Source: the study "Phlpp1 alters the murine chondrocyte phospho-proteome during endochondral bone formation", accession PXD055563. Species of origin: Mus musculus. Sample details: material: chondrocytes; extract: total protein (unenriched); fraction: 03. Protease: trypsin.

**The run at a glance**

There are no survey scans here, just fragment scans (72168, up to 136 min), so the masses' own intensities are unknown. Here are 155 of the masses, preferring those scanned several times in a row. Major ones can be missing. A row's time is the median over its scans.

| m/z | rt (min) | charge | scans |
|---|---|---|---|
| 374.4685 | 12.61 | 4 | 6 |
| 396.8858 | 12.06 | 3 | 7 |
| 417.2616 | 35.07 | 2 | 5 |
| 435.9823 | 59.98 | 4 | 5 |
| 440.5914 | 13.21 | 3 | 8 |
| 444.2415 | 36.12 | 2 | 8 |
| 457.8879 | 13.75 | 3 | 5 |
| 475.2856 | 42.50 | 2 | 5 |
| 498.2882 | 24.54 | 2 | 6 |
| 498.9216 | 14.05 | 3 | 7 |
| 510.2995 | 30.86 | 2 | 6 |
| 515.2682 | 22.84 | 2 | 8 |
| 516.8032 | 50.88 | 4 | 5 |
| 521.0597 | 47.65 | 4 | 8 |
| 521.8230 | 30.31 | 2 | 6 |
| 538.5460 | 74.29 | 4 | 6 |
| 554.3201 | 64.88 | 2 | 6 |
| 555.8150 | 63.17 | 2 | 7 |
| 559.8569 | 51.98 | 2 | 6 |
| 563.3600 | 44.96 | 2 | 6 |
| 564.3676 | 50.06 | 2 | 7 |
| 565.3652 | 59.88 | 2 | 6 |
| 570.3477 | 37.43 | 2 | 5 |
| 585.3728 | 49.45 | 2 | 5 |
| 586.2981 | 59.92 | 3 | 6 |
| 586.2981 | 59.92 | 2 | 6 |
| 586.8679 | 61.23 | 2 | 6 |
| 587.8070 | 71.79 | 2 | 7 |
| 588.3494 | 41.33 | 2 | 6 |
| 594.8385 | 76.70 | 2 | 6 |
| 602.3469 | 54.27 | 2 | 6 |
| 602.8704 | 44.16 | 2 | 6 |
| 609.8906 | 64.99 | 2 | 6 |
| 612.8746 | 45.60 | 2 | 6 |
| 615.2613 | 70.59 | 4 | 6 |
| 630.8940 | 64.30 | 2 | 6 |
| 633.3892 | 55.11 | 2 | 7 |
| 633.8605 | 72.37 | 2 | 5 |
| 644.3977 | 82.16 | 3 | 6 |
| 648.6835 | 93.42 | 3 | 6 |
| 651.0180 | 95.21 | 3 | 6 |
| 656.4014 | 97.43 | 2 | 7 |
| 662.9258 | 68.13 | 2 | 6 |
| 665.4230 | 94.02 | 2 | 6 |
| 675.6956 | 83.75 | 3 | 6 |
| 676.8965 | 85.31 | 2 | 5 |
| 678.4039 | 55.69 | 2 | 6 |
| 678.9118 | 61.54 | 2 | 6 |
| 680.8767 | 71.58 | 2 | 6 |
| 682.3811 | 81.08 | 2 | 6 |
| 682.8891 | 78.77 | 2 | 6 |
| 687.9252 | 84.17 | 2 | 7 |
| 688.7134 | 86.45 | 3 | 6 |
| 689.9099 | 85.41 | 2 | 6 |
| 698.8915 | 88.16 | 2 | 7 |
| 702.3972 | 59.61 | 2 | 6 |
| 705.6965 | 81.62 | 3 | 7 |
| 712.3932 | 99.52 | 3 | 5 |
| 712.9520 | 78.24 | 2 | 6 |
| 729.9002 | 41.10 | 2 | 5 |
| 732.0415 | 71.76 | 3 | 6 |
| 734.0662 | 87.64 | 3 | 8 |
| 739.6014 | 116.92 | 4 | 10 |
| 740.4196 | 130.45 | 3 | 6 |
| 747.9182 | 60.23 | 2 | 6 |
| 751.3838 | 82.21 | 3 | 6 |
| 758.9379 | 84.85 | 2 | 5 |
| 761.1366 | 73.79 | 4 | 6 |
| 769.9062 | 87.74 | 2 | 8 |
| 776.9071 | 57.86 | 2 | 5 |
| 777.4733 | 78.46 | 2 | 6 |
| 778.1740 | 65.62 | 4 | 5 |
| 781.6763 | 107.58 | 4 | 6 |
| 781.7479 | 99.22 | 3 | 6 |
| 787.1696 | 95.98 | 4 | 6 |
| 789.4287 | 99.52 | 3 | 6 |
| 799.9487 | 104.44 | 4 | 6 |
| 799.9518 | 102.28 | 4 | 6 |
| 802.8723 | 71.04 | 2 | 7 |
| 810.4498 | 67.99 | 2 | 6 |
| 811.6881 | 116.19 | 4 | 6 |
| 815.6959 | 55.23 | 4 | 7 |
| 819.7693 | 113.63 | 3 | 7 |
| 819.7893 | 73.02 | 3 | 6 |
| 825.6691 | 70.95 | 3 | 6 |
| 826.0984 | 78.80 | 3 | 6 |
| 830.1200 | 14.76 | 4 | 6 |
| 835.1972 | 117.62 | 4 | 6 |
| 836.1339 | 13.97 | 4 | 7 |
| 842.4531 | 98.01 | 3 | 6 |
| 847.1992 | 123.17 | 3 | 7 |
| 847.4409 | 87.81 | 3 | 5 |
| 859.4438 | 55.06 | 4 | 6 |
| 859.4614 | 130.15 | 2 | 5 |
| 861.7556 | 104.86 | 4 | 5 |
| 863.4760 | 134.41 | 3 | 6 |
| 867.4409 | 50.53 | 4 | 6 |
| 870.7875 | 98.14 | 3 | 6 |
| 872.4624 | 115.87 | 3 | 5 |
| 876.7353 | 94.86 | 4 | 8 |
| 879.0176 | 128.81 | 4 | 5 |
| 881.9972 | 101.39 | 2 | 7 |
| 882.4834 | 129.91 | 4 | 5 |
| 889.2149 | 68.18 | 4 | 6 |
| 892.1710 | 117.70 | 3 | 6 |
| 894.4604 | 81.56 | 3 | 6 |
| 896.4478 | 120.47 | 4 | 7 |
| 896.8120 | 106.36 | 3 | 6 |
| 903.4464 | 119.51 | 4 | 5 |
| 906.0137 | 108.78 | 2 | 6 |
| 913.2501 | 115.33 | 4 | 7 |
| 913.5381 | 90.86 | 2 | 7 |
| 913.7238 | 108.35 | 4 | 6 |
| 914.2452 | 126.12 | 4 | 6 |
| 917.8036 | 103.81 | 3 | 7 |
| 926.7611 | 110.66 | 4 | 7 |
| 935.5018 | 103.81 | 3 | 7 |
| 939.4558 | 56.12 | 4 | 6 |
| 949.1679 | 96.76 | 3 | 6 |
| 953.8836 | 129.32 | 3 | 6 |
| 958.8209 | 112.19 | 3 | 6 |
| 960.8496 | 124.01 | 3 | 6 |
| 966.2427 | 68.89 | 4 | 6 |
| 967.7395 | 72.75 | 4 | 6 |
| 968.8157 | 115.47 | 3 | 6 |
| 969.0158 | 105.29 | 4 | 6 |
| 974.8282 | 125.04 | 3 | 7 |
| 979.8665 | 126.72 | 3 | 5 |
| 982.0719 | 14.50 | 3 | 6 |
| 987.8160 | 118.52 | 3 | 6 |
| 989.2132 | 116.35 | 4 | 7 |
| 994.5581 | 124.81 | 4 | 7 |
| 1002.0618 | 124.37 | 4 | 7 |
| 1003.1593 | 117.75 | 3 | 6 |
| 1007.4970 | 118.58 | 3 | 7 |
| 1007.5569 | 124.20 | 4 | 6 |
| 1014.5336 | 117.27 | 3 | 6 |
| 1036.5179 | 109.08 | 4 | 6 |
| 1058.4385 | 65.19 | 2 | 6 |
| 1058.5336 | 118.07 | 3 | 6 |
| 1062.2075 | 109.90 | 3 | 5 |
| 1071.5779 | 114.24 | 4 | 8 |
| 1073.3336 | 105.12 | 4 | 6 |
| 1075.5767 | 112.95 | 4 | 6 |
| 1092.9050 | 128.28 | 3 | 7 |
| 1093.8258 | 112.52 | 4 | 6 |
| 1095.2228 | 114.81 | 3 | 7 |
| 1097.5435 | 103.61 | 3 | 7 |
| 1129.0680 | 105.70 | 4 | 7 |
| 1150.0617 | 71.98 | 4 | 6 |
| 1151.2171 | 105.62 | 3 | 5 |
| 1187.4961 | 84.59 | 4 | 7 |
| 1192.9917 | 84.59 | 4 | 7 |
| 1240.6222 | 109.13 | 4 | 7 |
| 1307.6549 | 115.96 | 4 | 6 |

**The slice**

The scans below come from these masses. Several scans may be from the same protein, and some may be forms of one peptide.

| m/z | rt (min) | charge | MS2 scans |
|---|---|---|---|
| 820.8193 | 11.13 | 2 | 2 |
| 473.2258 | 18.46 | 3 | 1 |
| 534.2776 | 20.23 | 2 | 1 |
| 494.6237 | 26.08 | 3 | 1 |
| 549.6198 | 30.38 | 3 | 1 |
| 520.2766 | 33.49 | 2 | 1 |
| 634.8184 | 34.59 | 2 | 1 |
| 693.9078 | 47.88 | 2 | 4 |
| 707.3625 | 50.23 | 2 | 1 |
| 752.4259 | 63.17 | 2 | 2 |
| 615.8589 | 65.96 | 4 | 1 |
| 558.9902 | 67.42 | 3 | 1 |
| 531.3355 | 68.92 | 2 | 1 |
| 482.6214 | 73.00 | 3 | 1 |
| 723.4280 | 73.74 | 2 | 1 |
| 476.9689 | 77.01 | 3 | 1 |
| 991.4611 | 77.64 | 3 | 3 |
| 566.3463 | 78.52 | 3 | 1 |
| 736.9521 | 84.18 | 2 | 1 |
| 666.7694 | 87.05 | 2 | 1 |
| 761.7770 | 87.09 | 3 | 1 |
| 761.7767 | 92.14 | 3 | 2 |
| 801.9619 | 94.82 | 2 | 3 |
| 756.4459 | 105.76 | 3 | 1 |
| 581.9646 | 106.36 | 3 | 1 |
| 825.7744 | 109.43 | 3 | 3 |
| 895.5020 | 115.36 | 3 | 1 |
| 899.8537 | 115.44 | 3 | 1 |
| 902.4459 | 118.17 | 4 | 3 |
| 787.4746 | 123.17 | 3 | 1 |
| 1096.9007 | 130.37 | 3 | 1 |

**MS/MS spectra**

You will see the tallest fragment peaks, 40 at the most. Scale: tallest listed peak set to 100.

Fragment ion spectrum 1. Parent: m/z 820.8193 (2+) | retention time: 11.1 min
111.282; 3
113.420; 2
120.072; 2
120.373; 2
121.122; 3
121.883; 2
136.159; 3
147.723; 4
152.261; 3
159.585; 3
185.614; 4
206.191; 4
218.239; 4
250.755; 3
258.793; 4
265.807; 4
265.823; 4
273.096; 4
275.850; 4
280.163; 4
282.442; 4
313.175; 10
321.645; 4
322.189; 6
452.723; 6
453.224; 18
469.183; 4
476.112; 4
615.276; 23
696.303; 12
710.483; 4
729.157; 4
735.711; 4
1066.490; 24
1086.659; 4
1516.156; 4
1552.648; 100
Ion assignments: nothing assigned
Candidate peptides: unidentified

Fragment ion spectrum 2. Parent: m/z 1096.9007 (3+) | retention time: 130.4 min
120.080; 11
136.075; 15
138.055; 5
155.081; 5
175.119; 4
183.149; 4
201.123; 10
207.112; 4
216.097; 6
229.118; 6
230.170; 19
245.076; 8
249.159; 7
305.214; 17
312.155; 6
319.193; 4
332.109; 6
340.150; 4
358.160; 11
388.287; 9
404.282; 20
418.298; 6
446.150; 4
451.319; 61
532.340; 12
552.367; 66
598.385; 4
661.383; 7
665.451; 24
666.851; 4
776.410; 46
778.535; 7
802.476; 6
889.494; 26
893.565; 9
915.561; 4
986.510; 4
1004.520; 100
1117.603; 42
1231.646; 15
Ion assignments: y1 +K[+304.2071] (451.319), y2 +T (552.367), y3 +I (665.451), y4 +L (778.535), y5 +D (893.565), b1 +[+304.2071]-V (404.282), b2 +Q (532.340), b3 +E (661.383), b4 +D (776.410), b5 +I (889.494), b6 +D (1004.520), b7 +I (1117.603), b8 +N (1231.646), b6-H2O (986.510), DI-CO internal (201.123), NT internal (216.097), DI internal (229.118), ED internal (245.076), TDD internal (332.109), EDI-H2O internal (340.150), EDI internal (358.160), NTDD internal (446.150), imm Y (136.075), tag ion (305.214)
Candidate peptides:
- [+304.2071]-VQEDIDINTDDELDAYIEDLITK[+304.2071] | 0.99

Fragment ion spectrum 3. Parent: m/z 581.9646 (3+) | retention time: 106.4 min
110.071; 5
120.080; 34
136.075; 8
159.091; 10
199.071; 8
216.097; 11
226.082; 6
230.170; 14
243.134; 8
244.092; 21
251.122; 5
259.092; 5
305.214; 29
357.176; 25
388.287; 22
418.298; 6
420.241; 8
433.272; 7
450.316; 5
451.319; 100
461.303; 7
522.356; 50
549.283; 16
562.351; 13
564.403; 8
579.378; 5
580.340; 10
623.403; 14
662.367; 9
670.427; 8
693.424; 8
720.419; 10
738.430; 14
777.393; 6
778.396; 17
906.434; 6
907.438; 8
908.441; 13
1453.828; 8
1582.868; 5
Ion assignments: y1 +K[+304.2071] (451.319), y2 +A (522.356), y3 +T (623.403), y4 +D (738.430), b2 +NE (244.092), b3 +L (357.176), y4-H2O (720.419), b2-H2O (226.082), a2 (216.097), EL internal (243.134), EE internal (259.092), imm F (120.080), tag ion (305.214)
Candidate peptides:
- NELLEEFMDTAK[+304.2071] | 0.99

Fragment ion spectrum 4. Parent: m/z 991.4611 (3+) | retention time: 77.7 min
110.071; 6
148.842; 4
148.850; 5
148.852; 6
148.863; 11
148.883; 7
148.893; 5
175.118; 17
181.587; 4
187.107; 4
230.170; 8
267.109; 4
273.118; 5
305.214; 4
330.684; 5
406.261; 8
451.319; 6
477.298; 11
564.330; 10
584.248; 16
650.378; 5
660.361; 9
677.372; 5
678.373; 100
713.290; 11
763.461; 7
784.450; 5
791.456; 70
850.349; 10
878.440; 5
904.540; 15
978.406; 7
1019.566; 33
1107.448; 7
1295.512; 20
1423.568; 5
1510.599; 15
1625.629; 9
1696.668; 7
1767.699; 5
Ion assignments: y1 +R (175.118), y4 +YMD (584.248), y5 +E (713.290), y6 +H (850.349), y7 +Q (978.406), y8 +E (1107.448), y10 +GM (1295.512), y11 +Q (1423.568), y12 +S (1510.599), y13 +D (1625.629), y14 +A (1696.668), y15 +A (1767.699), b1 +[+304.2071]-T (406.261), b2 +A (477.298), b3 +S (564.330), b4 +N (678.373), b5 +I (791.456), b6 +I (904.540), b7 +D (1019.566), y2-NH3 (273.118), b4-H2O (660.361), a4 (650.378), a5 (763.461), VS internal (187.107), HE internal (267.109), imm H (110.071), tag ion (305.214)
Candidate peptides:
- [+304.2071]-TASNIIDVSAADSQGMEQHEYMDR | 0.99

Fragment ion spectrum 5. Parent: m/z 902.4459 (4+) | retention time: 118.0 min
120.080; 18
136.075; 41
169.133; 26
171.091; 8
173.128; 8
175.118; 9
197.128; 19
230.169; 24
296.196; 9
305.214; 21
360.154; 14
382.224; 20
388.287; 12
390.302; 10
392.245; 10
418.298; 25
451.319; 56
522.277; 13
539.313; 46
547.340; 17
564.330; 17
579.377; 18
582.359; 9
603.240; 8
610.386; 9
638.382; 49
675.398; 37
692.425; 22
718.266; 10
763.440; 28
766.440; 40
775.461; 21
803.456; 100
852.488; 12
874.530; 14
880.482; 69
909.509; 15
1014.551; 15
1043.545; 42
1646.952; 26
Ion assignments: y1 +K[+304.2071] (451.319), y2 +M (582.359), b3 +[+304.2071]-TAS (564.330), imm F (120.080), imm Y (136.075), tag ion (305.214)
Candidate peptides:
- [+304.2071]-TASPDGYDC[+57.0215]YFDNVGGEFSNAVILQMK[+304.2071] | 0.55

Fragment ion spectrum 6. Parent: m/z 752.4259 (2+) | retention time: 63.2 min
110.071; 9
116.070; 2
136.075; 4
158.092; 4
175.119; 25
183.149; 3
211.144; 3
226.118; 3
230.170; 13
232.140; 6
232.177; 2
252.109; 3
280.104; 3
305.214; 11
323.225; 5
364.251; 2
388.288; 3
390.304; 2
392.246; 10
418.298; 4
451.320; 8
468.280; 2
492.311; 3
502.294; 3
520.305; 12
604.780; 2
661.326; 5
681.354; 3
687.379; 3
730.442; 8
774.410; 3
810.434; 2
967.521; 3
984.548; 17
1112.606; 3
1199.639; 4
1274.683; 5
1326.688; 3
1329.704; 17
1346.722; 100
Ion assignments: y1 +R (175.119), y6 (661.326), y7 +L (774.410), y9 +PL (984.548), y10 +Q (1112.606), b1 +[+304.2071]-S (392.246), b2 +Q (520.305), b4 +PL (730.442), y1-NH3 (158.092), y9-NH3 (967.521), b2-H2O (502.294), a1 (364.251), a2 (492.311), PLLGS internal (468.280), tag ion (305.214)
Candidate peptides:
- [+304.2071]-SQPLLGSVQDR | 0.99

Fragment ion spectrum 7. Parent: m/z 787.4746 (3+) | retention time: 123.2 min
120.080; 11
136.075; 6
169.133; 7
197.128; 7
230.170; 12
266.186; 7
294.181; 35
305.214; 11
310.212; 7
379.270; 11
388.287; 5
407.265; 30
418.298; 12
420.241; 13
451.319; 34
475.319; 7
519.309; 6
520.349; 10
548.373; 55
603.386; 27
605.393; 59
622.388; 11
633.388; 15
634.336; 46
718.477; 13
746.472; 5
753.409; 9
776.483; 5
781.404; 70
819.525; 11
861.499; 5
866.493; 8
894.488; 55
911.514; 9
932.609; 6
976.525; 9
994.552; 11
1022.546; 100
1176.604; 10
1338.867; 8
Ion assignments: y1 +K[+304.2071] (451.319), y2 +P (548.373), y3 +G (605.393), y4 +L (718.477), y5 +T (819.525), y6 +L (932.609), y10 (1338.867), b1 +[+304.2071]-D (420.241), b2 +V (519.309), b3 +D (634.336), b4 +F (781.404), b5 +I (894.488), b6 +Q (1022.546), a4 (753.409), a5 (866.493), a6 (994.552), PV-CO internal (169.133), PV internal (197.128), PPV internal (294.181), PVL internal (310.212), PPVL internal (407.265), PPVLL internal (520.349), imm F (120.080), tag ion (305.214)
Candidate peptides:
- [+304.2071]-DVDFIQPPVLLTLGPK[+304.2071] | 0.99

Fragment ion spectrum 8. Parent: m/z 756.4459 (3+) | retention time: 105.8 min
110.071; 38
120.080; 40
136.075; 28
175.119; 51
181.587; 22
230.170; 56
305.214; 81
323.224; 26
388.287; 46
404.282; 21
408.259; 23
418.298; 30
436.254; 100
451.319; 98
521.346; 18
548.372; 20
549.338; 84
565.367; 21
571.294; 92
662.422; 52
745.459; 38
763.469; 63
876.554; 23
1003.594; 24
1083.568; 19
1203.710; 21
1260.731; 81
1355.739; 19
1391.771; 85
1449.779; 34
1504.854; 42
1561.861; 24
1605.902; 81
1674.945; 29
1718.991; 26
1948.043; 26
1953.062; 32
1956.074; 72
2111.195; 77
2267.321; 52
Ion assignments: y1 +R (175.119), y5 (571.294), y6 +K[+304.2071] (1003.594), y8 +TV (1203.710), y9 +G (1260.731), y10 +M (1391.771), y11 +I (1504.854), y12 +T (1605.902), y13 +I (1718.991), b1 +[+304.2071]-M (436.254), b2 +L (549.338), b3 +I (662.422), b4 +T (763.469), b5 +I (876.554), b4-H2O (745.459), a1 (408.259), a2 (521.346), precursor (2267.321), tag ion (305.214)
Candidate peptides:
- [+304.2071]-MLITIMGTVK[+304.2071]PNANR | 0.99

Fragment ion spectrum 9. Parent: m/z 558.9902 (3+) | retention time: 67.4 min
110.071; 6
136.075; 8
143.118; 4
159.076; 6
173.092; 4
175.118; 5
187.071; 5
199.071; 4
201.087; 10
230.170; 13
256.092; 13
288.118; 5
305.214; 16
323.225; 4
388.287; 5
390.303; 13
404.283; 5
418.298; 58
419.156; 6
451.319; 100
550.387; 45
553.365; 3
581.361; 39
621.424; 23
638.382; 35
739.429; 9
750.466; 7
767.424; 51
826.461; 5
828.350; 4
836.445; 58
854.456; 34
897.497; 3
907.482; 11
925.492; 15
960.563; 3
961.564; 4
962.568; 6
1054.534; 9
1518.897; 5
Ion assignments: y1 +K[+304.2071] (451.319), y2 +V (550.387), y3 +A (621.424), y4 +E (750.466), b1 +[+304.2071]-I (418.298), b2 +Y (581.361), b3 +G (638.382), b4 +E (767.424), b5 +S (854.456), b6 +A (925.492), b7 +E (1054.534), b5-H2O (836.445), b6-H2O (907.482), a1 (390.303), a2 (553.365), a4 (739.429), a5 (826.461), a6 (897.497), SA internal (159.076), AE-CO internal (173.092), GE internal (187.071), AE internal (201.087), ESA internal (288.118), imm Y (136.075), tag ion (305.214)
Candidate peptides:
- [+304.2071]-IYGESAEAVK[+304.2071] | 0.99

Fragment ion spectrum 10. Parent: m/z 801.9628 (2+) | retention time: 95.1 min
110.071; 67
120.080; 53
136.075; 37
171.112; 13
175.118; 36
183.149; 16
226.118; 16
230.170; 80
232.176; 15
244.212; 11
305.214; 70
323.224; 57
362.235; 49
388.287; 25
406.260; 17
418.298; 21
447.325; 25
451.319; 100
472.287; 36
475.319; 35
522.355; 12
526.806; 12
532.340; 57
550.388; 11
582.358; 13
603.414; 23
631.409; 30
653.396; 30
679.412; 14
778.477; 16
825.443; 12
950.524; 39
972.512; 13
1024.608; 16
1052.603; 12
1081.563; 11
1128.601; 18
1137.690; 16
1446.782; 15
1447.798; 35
Ion assignments: y1 +K[+304.2071] (451.319), y2 +A (522.355), y3 +M (653.396), y5 +GD (825.443), y6 +F (972.512), y8 +GV (1128.601), b1 +[+304.2071]-G (362.235), b2 +I (475.319), b3 +G (532.340), b4 +V (631.409), b5 +F (778.477), b7 +GD (950.524), b8 +M (1081.563), a2 (447.325), a4 (603.414), IG internal (171.112), imm F (120.080), tag ion (305.214)
Candidate peptides:
- [+304.2071]-GIGVFGDMAK[+304.2071] | 0.99

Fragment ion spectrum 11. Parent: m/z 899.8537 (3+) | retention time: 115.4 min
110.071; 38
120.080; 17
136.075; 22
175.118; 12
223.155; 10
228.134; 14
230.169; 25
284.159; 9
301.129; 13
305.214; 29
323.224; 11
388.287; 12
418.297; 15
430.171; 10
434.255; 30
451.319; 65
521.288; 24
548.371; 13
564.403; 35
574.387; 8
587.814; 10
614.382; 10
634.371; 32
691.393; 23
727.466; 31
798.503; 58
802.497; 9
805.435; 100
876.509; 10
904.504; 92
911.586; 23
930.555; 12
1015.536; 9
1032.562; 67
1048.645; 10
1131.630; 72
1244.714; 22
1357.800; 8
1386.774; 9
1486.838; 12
Ion assignments: y1 +K[+304.2071] (451.319), y2 +L (564.403), y3 +Y (727.466), y4 +A (798.503), y5 +I (911.586), y6 +H (1048.645), b1 +[+304.2071]-E (434.255), b2 +S (521.288), b3 +I (634.371), b4 +G (691.393), b5 +N (805.435), b6 +V (904.504), b7 +Q (1032.562), b8 +V (1131.630), b9 +L (1244.714), b10 +L (1357.800), b11 +E (1486.838), b7-NH3 (1015.536), a6 (876.509), VQ internal (228.134), YH internal (301.129), EYH internal (430.171), imm H (110.071), imm Y (136.075), tag ion (305.214)
Candidate peptides:
- [+304.2071]-ESIGNVQVLLEYHIAYLK[+304.2071] | 0.99

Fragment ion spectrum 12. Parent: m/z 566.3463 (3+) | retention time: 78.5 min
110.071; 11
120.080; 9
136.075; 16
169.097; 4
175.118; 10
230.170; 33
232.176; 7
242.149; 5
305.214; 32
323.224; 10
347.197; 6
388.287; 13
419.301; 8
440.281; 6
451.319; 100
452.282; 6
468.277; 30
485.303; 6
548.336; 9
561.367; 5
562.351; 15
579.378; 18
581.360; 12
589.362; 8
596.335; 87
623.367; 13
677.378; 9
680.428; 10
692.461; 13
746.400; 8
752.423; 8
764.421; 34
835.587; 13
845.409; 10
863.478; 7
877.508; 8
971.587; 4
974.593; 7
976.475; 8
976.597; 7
Ion assignments: y1 +K[+304.2071] (451.319), y2 +Q (579.378), y3 +L (692.461), b1 +[+304.2071]-Y (468.277), b2 +Q (596.335), b4 +PA (764.421), b5 +L (877.508), y2-H2O (561.367), y2-NH3 (562.351), a1 (440.281), PA internal (169.097), LQ internal (242.149), imm Y (136.075), tag ion (305.214)
Candidate peptides:
- [+304.2071]-YQPALQLQK[+304.2071] | 0.99

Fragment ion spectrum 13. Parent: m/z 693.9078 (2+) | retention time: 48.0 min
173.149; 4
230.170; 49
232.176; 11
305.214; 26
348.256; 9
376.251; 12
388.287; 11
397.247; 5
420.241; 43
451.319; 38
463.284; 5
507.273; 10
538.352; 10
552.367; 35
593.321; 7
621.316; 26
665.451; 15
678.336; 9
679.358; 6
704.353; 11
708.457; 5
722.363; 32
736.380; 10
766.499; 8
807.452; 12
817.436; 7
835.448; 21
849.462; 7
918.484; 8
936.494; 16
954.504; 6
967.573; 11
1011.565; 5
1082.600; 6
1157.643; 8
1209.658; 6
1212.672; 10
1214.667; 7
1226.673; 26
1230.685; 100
Ion assignments: y1 +K[+304.2071] (451.319), y2 +S (538.352), y4 +GL (708.457), y7 +SSE (1011.565), b1 +[+304.2071]-A (376.251), b2 +S (463.284), b4 +SE (679.358), b5 +G (736.380), b6 +L (849.462), b7 +S (936.494), b7-H2O (918.484), a1 (348.256), tag ion (305.214)
Candidate peptides:
- [+304.2071]-ASSEGLSK[+304.2071] | 0.50
- [+304.2071]-DSATGLSK[+304.2071] | 0.45
Another sequence also explains some of the peaks.

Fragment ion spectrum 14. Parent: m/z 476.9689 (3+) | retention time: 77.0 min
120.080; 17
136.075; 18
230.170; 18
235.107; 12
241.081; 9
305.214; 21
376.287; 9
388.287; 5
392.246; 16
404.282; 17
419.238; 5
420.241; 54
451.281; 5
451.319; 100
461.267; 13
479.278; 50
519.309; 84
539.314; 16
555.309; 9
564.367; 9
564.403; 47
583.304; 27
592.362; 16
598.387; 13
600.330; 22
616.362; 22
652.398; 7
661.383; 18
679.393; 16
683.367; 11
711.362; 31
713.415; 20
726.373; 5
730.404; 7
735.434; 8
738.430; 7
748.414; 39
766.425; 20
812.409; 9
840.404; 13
Ion assignments: y1 +K[+304.2071] (451.319), y2 +L (564.403), b1 +[+304.2071]-S (392.246), b2 +S (479.278), b3 +I (592.362), b4 +S (679.393), b5 +S (766.425), b2-H2O (461.267), b4-H2O (661.383), b5-H2O (748.414), a2 (451.281), a3 (564.367), a5 (738.430), tag ion (305.214)
Candidate peptides:
- [+304.2071]-SSISSVLK[+304.2071] | 0.99

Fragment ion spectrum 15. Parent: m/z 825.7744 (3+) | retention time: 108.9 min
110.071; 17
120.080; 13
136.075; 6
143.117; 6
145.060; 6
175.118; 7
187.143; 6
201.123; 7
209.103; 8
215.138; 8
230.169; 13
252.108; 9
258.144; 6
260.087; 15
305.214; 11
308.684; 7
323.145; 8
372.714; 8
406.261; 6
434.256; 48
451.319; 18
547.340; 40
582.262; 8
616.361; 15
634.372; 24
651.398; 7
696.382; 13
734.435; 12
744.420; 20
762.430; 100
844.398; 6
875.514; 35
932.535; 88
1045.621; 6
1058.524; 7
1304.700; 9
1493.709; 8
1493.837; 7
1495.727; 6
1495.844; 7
Ion assignments: y8 (844.398), y10 +TL (1058.524), b1 +[+304.2071]-E (434.256), b2 +I (547.340), b3 +S (634.372), b4 +Q (762.430), b5 +L (875.514), b6 +G (932.535), b7 +I (1045.621), b10 +SGD (1304.700), b3-H2O (616.361), b4-H2O (744.420), a1 (406.261), a4 (734.435), SG internal (145.060), IT-CO internal (187.143), IS internal (201.123), HA internal (209.103), IT internal (215.138), NH internal (252.108), GIS internal (258.144), SGD internal (260.087), ANH internal (323.145), imm H (110.071), tag ion (305.214)
Candidate peptides:
- [+304.2071]-EISQLGISGDITLTSANHAMI | 0.99

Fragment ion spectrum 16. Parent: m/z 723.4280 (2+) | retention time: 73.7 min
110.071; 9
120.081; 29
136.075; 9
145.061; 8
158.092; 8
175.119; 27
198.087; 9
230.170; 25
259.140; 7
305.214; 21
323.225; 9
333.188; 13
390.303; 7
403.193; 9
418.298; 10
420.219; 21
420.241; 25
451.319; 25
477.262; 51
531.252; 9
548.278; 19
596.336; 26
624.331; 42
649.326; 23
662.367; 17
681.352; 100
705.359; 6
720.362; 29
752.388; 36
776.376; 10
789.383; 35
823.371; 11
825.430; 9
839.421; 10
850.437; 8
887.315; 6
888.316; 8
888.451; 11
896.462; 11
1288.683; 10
Ion assignments: y1 +K[+304.2071] (451.319), b1 +[+304.2071]-I (418.298), b3 +ED (662.367), b4 +Y (825.430), b5 +A (896.462), a1 (390.303), imm Y (136.075), tag ion (305.214)
Candidate peptides:
- [+304.2071]-IEDYAVK[+304.2071] | 0.90

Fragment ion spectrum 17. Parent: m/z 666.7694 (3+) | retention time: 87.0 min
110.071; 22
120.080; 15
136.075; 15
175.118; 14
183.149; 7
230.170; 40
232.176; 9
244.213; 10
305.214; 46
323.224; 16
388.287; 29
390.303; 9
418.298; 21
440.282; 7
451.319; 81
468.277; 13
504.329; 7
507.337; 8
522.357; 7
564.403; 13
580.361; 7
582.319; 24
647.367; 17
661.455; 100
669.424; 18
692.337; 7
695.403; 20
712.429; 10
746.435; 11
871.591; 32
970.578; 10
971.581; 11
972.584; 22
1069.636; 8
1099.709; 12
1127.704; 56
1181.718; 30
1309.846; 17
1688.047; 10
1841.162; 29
Ion assignments: y1 +K[+304.2071] (451.319), y2 +L (564.403), y3 +P (661.455), y5 +PI (871.591), b1 +[+304.2071]-Y (468.277), b2 +N (582.319), b3 +L (695.403), b4 +K[+304.2071] (1127.704), b6++ +PI (669.424), a1 (440.282), a4 (1099.709), imm Y (136.075), tag ion (305.214)
Candidate peptides:
- [+304.2071]-YNLK[+304.2071]PIPLK[+304.2071] | 0.99

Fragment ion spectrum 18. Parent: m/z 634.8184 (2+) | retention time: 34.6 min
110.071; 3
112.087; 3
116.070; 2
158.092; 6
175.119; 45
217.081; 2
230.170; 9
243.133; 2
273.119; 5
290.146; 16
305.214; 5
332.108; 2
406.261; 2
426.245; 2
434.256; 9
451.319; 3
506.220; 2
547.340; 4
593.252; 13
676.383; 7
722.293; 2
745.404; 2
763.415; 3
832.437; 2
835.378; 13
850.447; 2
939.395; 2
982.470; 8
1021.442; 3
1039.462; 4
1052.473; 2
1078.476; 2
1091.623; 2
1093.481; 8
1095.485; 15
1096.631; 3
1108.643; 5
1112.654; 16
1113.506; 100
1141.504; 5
Ion assignments: y1 +R (175.119), y2 +D (290.146), y4 +SE (506.220), y5 +S (593.252), y6 +E (722.293), y7 +L (835.378), b1 +[+304.2071]-E (434.256), b2 +L (547.340), b3 +E (676.383), b4 +S (763.415), b5 +S (850.447), y1-NH3 (158.092), y2-NH3 (273.119), b4-H2O (745.404), b5-H2O (832.437), a1 (406.261), SED internal (332.108), imm R-NH3 (112.087), tag ion (305.214)
Candidate peptides:
- [+304.2071]-ELESSEDR | 0.99

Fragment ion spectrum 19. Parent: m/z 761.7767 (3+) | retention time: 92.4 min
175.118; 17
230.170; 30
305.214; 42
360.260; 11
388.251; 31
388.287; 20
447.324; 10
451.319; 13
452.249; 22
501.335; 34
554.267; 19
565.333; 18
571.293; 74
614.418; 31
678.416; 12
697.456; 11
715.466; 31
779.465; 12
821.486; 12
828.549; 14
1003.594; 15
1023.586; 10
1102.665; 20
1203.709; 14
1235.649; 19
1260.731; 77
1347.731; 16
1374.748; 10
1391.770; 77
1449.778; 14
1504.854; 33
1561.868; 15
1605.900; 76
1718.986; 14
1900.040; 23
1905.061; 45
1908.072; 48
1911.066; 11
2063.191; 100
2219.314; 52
Compared with scan 8, the neutral mass is about 15.99 Da heavier. Recurring here: scan 8's y5, y6, y8, y9, y10, y11, y12 and y13. Moved by the same mass: that scan's b1 to 452.249, b2 to 565.333, b3 to 678.416, b4 to 779.465.
Ion assignments: y1 +R (175.118), y5 (571.293), y6 +K[+304.2071] (1003.594), y7 +V (1102.665), y8 +T (1203.709), y9 +G (1260.731), y10 +M (1391.770), y11 +I (1504.854), y12 +T (1605.900), y13 +I (1718.986), b1 +[+304.2071]-M[+15.9949] (452.249), b2 +L (565.333), b3 +I (678.416), b4 +T (779.465), b6 +IM (1023.586), y5-NH3 (554.267), y10-NH3 (1374.748), b2-CH4SO (501.335), b3-CH4SO (614.418), b4-CH4SO (715.466), b5-CH4SO (828.549), tag ion (305.214)
Candidate peptides:
- [+304.2071]-M[+15.9949]LITIMGTVK[+304.2071]PNANR | 0.99

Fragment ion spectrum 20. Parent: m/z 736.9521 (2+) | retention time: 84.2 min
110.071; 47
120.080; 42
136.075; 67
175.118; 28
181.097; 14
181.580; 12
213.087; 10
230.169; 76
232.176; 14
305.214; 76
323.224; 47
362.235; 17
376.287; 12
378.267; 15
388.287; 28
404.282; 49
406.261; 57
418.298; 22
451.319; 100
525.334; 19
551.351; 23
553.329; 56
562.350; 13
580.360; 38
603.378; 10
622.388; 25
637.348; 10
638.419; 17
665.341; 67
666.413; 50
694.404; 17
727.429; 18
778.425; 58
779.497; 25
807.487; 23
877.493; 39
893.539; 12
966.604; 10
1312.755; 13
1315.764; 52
Ion assignments: y1 +K[+304.2071] (451.319), y2 +E (580.360), y3 +N (694.404), y4 +L (807.487), b1 +[+304.2071]-T (406.261), b2 +F (553.329), b3 +I (666.413), b4 +L (779.497), b5 +N (893.539), y2-H2O (562.350), a1 (378.267), a2 (525.334), a3 (638.419), imm F (120.080), tag ion (305.214)
Candidate peptides:
- [+304.2071]-TFILNEK[+304.2071] | 0.99
Likely also present: [+304.2071]-SSGEIVYC[+57.0215]GQVFEK[+304.2071]/3 at m/z 737.73, with b4 (665.341), y3 (727.429), b5 (778.425), b6 (877.493)

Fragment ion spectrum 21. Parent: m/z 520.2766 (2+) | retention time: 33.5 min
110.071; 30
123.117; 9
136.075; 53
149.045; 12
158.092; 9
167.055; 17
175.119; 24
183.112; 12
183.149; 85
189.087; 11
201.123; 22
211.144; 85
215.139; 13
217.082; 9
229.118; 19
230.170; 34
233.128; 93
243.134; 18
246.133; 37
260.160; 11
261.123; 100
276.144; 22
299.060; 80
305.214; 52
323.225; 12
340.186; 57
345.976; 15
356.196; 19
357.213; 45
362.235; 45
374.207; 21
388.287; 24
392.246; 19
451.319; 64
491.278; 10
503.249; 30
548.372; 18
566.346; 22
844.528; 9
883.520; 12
Ion assignments: nothing assigned
Candidate peptides: no reliable match

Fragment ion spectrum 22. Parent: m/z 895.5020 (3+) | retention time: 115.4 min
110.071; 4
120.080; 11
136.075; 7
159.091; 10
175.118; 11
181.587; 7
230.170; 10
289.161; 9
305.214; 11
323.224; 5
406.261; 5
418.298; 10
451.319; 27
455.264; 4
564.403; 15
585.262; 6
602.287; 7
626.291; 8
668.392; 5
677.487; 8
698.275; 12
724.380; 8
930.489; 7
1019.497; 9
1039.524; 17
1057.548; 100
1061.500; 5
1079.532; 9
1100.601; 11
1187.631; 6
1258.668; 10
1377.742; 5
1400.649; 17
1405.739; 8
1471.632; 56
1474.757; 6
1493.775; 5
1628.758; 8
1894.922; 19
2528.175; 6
Ion assignments: y1 +K[+304.2071] (451.319), y2 +I (564.403), y3 +L (677.487), b1 +[+304.2071]-I (418.298), b7 (1100.601), b8 +S (1187.631), b9 +A (1258.668), b10 +F (1405.739), b14 (1894.922), b11-H2O (1474.757), a10 (1377.742), imm F (120.080), imm W (159.091), tag ion (305.214)
Candidate peptides:
- [+304.2071]-IRPEGQDSAFSWTDLLIK[+304.2071] | 0.99

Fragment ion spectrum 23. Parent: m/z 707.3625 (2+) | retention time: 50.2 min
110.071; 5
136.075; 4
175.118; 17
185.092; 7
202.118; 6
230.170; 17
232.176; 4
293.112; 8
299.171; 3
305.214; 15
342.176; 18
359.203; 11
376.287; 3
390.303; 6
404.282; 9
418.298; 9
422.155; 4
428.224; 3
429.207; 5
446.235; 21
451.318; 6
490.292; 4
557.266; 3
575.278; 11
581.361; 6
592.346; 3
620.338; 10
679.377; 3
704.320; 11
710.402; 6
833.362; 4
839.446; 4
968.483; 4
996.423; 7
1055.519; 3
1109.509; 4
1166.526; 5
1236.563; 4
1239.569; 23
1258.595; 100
Ion assignments: y1 +R (175.118), y3 +PS (359.203), y4 +S (446.235), y5 +E (575.278), y6 +E (704.320), y7 +E (833.362), y8 +Y (996.423), b1 +[+304.2071]-L (418.298), b2 +Y (581.361), b3 +E (710.402), b4 +E (839.446), b5 +E (968.483), b6 +S (1055.519), y3-NH3 (342.176), y4-H2O (428.224), y4-NH3 (429.207), y5-H2O (557.266), a1 (390.303), YEE internal (422.155), imm Y (136.075), tag ion (305.214)
Candidate peptides:
- [+304.2071]-LYEEESPSR | 0.99

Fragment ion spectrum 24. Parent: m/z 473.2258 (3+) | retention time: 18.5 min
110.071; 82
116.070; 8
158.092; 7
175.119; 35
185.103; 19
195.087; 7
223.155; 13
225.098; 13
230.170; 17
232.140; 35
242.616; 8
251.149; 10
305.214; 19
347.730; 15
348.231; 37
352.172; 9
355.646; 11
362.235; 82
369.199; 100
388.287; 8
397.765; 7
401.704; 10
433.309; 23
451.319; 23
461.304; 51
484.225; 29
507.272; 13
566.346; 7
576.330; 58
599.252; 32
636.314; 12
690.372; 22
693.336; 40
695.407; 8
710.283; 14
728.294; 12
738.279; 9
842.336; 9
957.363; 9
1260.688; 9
Ion assignments: y1 +R (175.119), y2 +G (232.140), y3 +H (369.199), y3++ (185.103), y4 +D (484.225), y4++ (242.616), y5 +D (599.252), y6 +E (728.294), y7 +N (842.336), y8 +D (957.363), b1 +[+304.2071]-G (362.235), b2 +V (461.304), b3 +D (576.330), b4 +N (690.372), y1-NH3 (158.092), y3-NH3 (352.172), y6-H2O (710.283), y6-H2O++ (355.646), a2 (433.309), HG internal (195.087), imm H (110.071), tag ion (305.214)
Candidate peptides:
- [+304.2071]-GVDNEDDHGR | 0.99

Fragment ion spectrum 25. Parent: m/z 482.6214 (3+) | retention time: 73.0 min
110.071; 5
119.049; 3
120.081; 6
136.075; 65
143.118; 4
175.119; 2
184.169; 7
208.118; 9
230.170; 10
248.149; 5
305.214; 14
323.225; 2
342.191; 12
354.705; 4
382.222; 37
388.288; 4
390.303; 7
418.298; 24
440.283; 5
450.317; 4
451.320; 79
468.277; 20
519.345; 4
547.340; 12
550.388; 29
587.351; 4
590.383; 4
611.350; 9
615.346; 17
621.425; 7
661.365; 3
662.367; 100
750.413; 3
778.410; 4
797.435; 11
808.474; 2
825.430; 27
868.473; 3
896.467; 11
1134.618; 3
Same neutral mass as scan 16, at another charge. Recurring here: scan 16's b1, b3, b4, b5 and y1.
Ion assignments: y1 +K[+304.2071] (451.320), y2 +V (550.388), y3 +A (621.425), b1 +[+304.2071]-I (418.298), b2 +E (547.340), b3 +D (662.367), b4 +Y (825.430), b5 +A (896.467), a1 (390.303), a2 (519.345), a4 (797.435), a5 (868.473), imm Y (136.075), tag ion (305.214)
Candidate peptides:
- [+304.2071]-IEDYAVK[+304.2071] | 0.99

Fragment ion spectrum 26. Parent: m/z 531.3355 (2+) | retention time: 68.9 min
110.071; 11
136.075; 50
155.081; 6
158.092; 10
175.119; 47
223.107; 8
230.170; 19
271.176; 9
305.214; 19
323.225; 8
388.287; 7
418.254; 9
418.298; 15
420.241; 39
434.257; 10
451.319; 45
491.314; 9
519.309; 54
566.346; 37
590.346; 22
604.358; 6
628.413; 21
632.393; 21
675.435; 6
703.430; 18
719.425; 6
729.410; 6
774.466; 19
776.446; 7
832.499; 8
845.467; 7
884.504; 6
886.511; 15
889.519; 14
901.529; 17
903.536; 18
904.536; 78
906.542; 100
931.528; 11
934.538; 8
Ion assignments: y1 +R (175.119), y6 (628.413), b1 +[+304.2071]-E (434.257), b3 +VG (590.346), b4 +L (703.430), b5 +A (774.466), y1-NH3 (158.092), y2-NH3 (271.176), a4 (675.435), tag ion (305.214)
Candidate peptides:
- [+304.2071]-EVGLALR | 0.55
- [+304.2071]-EGIVALR | 0.20
- [+304.2071]-DVIAALR | 0.15

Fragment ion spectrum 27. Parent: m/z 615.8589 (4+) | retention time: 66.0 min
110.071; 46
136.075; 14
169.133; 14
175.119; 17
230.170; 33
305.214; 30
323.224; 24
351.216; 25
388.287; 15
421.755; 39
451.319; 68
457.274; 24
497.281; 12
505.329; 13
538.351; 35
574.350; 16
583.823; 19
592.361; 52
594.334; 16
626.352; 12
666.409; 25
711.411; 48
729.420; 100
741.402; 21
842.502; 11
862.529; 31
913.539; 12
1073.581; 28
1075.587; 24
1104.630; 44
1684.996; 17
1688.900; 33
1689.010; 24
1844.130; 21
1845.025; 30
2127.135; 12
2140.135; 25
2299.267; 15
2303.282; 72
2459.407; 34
Ion assignments: y1 +K[+304.2071] (451.319), y7++ (583.823), tag ion (305.214)
Candidate peptides:
- [+304.2071]-VK[+304.2071]ELESSEDRLDK[+304.2071] | 0.60
Likely also present: [+304.2071]-SLSHLAAPVQSK[+304.2071]/3 at m/z 616.04, with b2 (505.329), y2 (538.351), b3 (592.361), y3 (666.409), b4 (729.420), b5 (842.502), y5 (862.529), b6 (913.539)

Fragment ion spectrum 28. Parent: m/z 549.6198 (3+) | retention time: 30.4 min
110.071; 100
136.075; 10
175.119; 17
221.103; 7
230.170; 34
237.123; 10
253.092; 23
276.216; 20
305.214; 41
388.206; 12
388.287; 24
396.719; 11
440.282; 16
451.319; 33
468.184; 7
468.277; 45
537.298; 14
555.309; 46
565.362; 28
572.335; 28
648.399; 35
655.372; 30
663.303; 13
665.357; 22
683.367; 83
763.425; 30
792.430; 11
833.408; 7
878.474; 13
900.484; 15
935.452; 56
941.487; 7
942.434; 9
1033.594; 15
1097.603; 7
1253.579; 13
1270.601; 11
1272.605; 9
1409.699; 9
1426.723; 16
Ion assignments: y1 +K[+304.2071] (451.319), y2 +N (565.362), b1 +[+304.2071]-Y (468.277), b2 +S (555.309), b3 +Q (683.367), b5 +HD (935.452), y3-CH4SO (648.399), y4-CH4SO (763.425), y5-CH4SO (900.484), b2-H2O (537.298), b3-H2O (665.357), a1 (440.282), a3 (655.372), HD internal (253.092), SQHD internal (468.184), imm H (110.071), imm Y (136.075), tag ion (305.214)
Candidate peptides:
- [+304.2071]-YSQHDM[+15.9949]NK[+304.2071] | 0.99

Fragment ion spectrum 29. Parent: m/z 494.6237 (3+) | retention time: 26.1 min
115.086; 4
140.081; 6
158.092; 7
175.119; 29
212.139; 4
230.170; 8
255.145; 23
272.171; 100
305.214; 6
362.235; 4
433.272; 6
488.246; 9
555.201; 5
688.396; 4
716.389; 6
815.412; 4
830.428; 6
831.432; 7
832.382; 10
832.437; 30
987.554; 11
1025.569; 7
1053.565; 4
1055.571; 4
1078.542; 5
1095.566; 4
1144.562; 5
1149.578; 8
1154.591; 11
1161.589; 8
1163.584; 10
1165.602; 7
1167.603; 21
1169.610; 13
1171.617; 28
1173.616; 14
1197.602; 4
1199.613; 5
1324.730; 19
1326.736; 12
Ion assignments: y1 +R (175.119), y2 +P (272.171), y4 +SE (488.246), b1 +[+304.2071]-G (362.235), y1-NH3 (158.092), y2-NH3 (255.145), tag ion (305.214)
Candidate peptides:
- [+304.2071]-GK[+304.2071]AESEPR | 0.50
- [+304.2071]-K[+304.2071]QESEPR | 0.20
- [+304.2071]-K[+304.2071]ENETPR | 0.05
Another sequence also explains some of the peaks.

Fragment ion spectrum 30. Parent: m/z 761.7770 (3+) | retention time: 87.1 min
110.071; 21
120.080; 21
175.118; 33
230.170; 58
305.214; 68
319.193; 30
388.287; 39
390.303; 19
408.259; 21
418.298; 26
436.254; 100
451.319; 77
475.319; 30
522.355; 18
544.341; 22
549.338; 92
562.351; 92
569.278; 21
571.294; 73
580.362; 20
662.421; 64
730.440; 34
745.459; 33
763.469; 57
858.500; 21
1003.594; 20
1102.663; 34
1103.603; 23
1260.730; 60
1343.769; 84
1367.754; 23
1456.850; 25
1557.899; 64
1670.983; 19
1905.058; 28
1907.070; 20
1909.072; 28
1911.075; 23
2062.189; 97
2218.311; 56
Same precursor as scan 19, but 5 min earlier. A modification may sit on another residue here, which would move the fragments between the two sites. Recurring here: scan 19's y1, y5, y6, y7 and y9.
Ion assignments: y1 +R (175.118), y5 (571.294), y6 +K[+304.2071] (1003.594), y7 +V (1102.663), y9 +GT (1260.730), b1 +[+304.2071]-M (436.254), b2 +L (549.338), b3 +I (662.421), b4 +T (763.469), y10-CH4SO (1343.769), y11-CH4SO (1456.850), y12-CH4SO (1557.899), y13-CH4SO (1670.983), b4-H2O (745.459), a1 (408.259), tag ion (305.214)
Candidate peptides:
- [+304.2071]-MLITIM[+15.9949]GTVK[+304.2071]PNANR | 0.99

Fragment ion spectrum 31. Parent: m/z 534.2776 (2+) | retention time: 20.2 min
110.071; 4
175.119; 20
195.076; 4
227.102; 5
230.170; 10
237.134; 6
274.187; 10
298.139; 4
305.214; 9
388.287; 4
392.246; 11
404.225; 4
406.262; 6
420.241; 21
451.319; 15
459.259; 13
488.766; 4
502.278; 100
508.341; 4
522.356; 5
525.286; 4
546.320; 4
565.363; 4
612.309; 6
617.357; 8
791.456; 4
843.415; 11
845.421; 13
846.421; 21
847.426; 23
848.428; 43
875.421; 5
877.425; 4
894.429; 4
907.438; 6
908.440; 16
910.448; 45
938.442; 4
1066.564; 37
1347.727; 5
Ion assignments: y1 +R (175.119), b1 +[+304.2071]-S (392.246), b3 +PG (546.320), b4 +A (617.357), y6-CH4SO (612.309), b6-H2O (875.421), precursor-CH4SO++ (502.278), tag ion (305.214)
Candidate peptides:
- [+304.2071]-SPGAM[+15.9949]ER | 0.90

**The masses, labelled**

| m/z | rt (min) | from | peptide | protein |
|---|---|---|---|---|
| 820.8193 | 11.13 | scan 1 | unassigned | - |
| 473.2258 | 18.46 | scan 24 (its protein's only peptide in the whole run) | [+304.2071]-GVDNEDDHGR | Tgfb3 (rests on one peptide) |
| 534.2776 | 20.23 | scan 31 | [+304.2071]-SPGAM[+15.9949]ER | Ptk2 |
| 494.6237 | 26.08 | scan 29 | [+304.2071]-GK[+304.2071]AESEPR (only a guess) | - |
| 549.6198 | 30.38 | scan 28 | [+304.2071]-YSQHDM[+15.9949]NK[+304.2071] | Anxa1 |
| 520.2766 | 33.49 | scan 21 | unassigned | - |
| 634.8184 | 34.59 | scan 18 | [+304.2071]-ELESSEDR | Luzp1 |
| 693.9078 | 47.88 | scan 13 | [+304.2071]-ASSEGLSK[+304.2071] (uncertain) | Luzp1, if the peptide is right |
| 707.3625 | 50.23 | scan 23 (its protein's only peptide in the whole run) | [+304.2071]-LYEEESPSR | Mthfr (rests on one peptide) |
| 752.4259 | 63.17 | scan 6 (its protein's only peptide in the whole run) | [+304.2071]-SQPLLGSVQDR | Adam15 (rests on one peptide) |
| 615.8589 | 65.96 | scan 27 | [+304.2071]-VK[+304.2071]ELESSEDRLDK[+304.2071] (uncertain) | Luzp1, if the peptide is right |
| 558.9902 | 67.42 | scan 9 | [+304.2071]-IYGESAEAVK[+304.2071] | Fxr1 |
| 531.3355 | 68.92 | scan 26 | [+304.2071]-EVGLALR (uncertain) | Ptk2 (or a close relative), if the peptide is right |
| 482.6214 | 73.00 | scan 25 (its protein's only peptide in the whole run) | [+304.2071]-IEDYAVK[+304.2071] | Tnfrsf10b (rests on one peptide) |
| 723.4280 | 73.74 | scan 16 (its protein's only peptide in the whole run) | [+304.2071]-IEDYAVK[+304.2071] | Tnfrsf10b (rests on one peptide) |
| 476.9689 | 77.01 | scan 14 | [+304.2071]-SSISSVLK[+304.2071] | Fxr1 (or a close relative) |
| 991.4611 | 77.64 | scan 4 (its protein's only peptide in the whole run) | [+304.2071]-TASNIIDVSAADSQGMEQHEYMDR | Lamtor1 (rests on one peptide) |
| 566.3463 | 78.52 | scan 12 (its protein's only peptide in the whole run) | [+304.2071]-YQPALQLQK[+304.2071] | Chpf (rests on one peptide) |
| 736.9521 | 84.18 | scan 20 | [+304.2071]-TFILNEK[+304.2071] | Ptcd3 |
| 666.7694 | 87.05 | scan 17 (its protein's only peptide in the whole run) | [+304.2071]-YNLK[+304.2071]PIPLK[+304.2071] | Ppp1r10 (rests on one peptide) |
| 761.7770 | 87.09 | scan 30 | [+304.2071]-MLITIM[+15.9949]GTVK[+304.2071]PNANR | Lgals3 |
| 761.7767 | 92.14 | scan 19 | [+304.2071]-M[+15.9949]LITIMGTVK[+304.2071]PNANR | Lgals3 |
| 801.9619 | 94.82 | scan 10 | [+304.2071]-GIGVFGDMAK[+304.2071] | Mars1 |
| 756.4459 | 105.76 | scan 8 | [+304.2071]-MLITIMGTVK[+304.2071]PNANR | Lgals3 |
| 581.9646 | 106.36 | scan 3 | NELLEEFMDTAK[+304.2071] | Ptcd3 |
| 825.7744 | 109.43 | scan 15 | [+304.2071]-EISQLGISGDITLTSANHAMI | Lgals3 |
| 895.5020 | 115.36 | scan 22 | [+304.2071]-IRPEGQDSAFSWTDLLIK[+304.2071] | Mars1 |
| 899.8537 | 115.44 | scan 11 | [+304.2071]-ESIGNVQVLLEYHIAYLK[+304.2071] | Fxr1 |
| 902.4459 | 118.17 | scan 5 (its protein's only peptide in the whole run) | [+304.2071]-TASPDGYDC[+57.0215]YFDNVGGEFSNAVILQMK[+304.2071] (uncertain) | Ptgr1, if the peptide is right (rests on one peptide) |
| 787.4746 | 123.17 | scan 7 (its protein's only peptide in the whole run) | [+304.2071]-DVDFIQPPVLLTLGPK[+304.2071] | Grn (rests on one peptide) |
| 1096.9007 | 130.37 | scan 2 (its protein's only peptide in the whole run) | [+304.2071]-VQEDIDINTDDELDAYIEDLITK[+304.2071] | Morc2a (rests on one peptide) |

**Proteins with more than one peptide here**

- Scans 3 and 20: 2 peptides of Small ribosomal subunit protein mS39 (Ptcd3, Q14C51). These scans cover residues 301-307 and 608-619 of its 685 residues.
- Scans 8, 15, 19 and 30: 2 peptides of Galectin-3 (Lgals3, P16110). These scans cover residues 144-158 and 244-264 of its 264 residues.
- Scans 9, 11 and 14: 3 peptides of RNA-binding protein FXR1 (Fxr1, Q61584). These scans cover residues 264-273, 342-359 and 492-499 of its 677 residues. 1 of the peptides could also come from a close relative.
- Scans 10 and 22: 2 peptides of Methionine--tRNA ligase, cytoplasmic (Mars1, Q68FL6). These scans cover residues 601-610 and 626-643 of its 902 residues.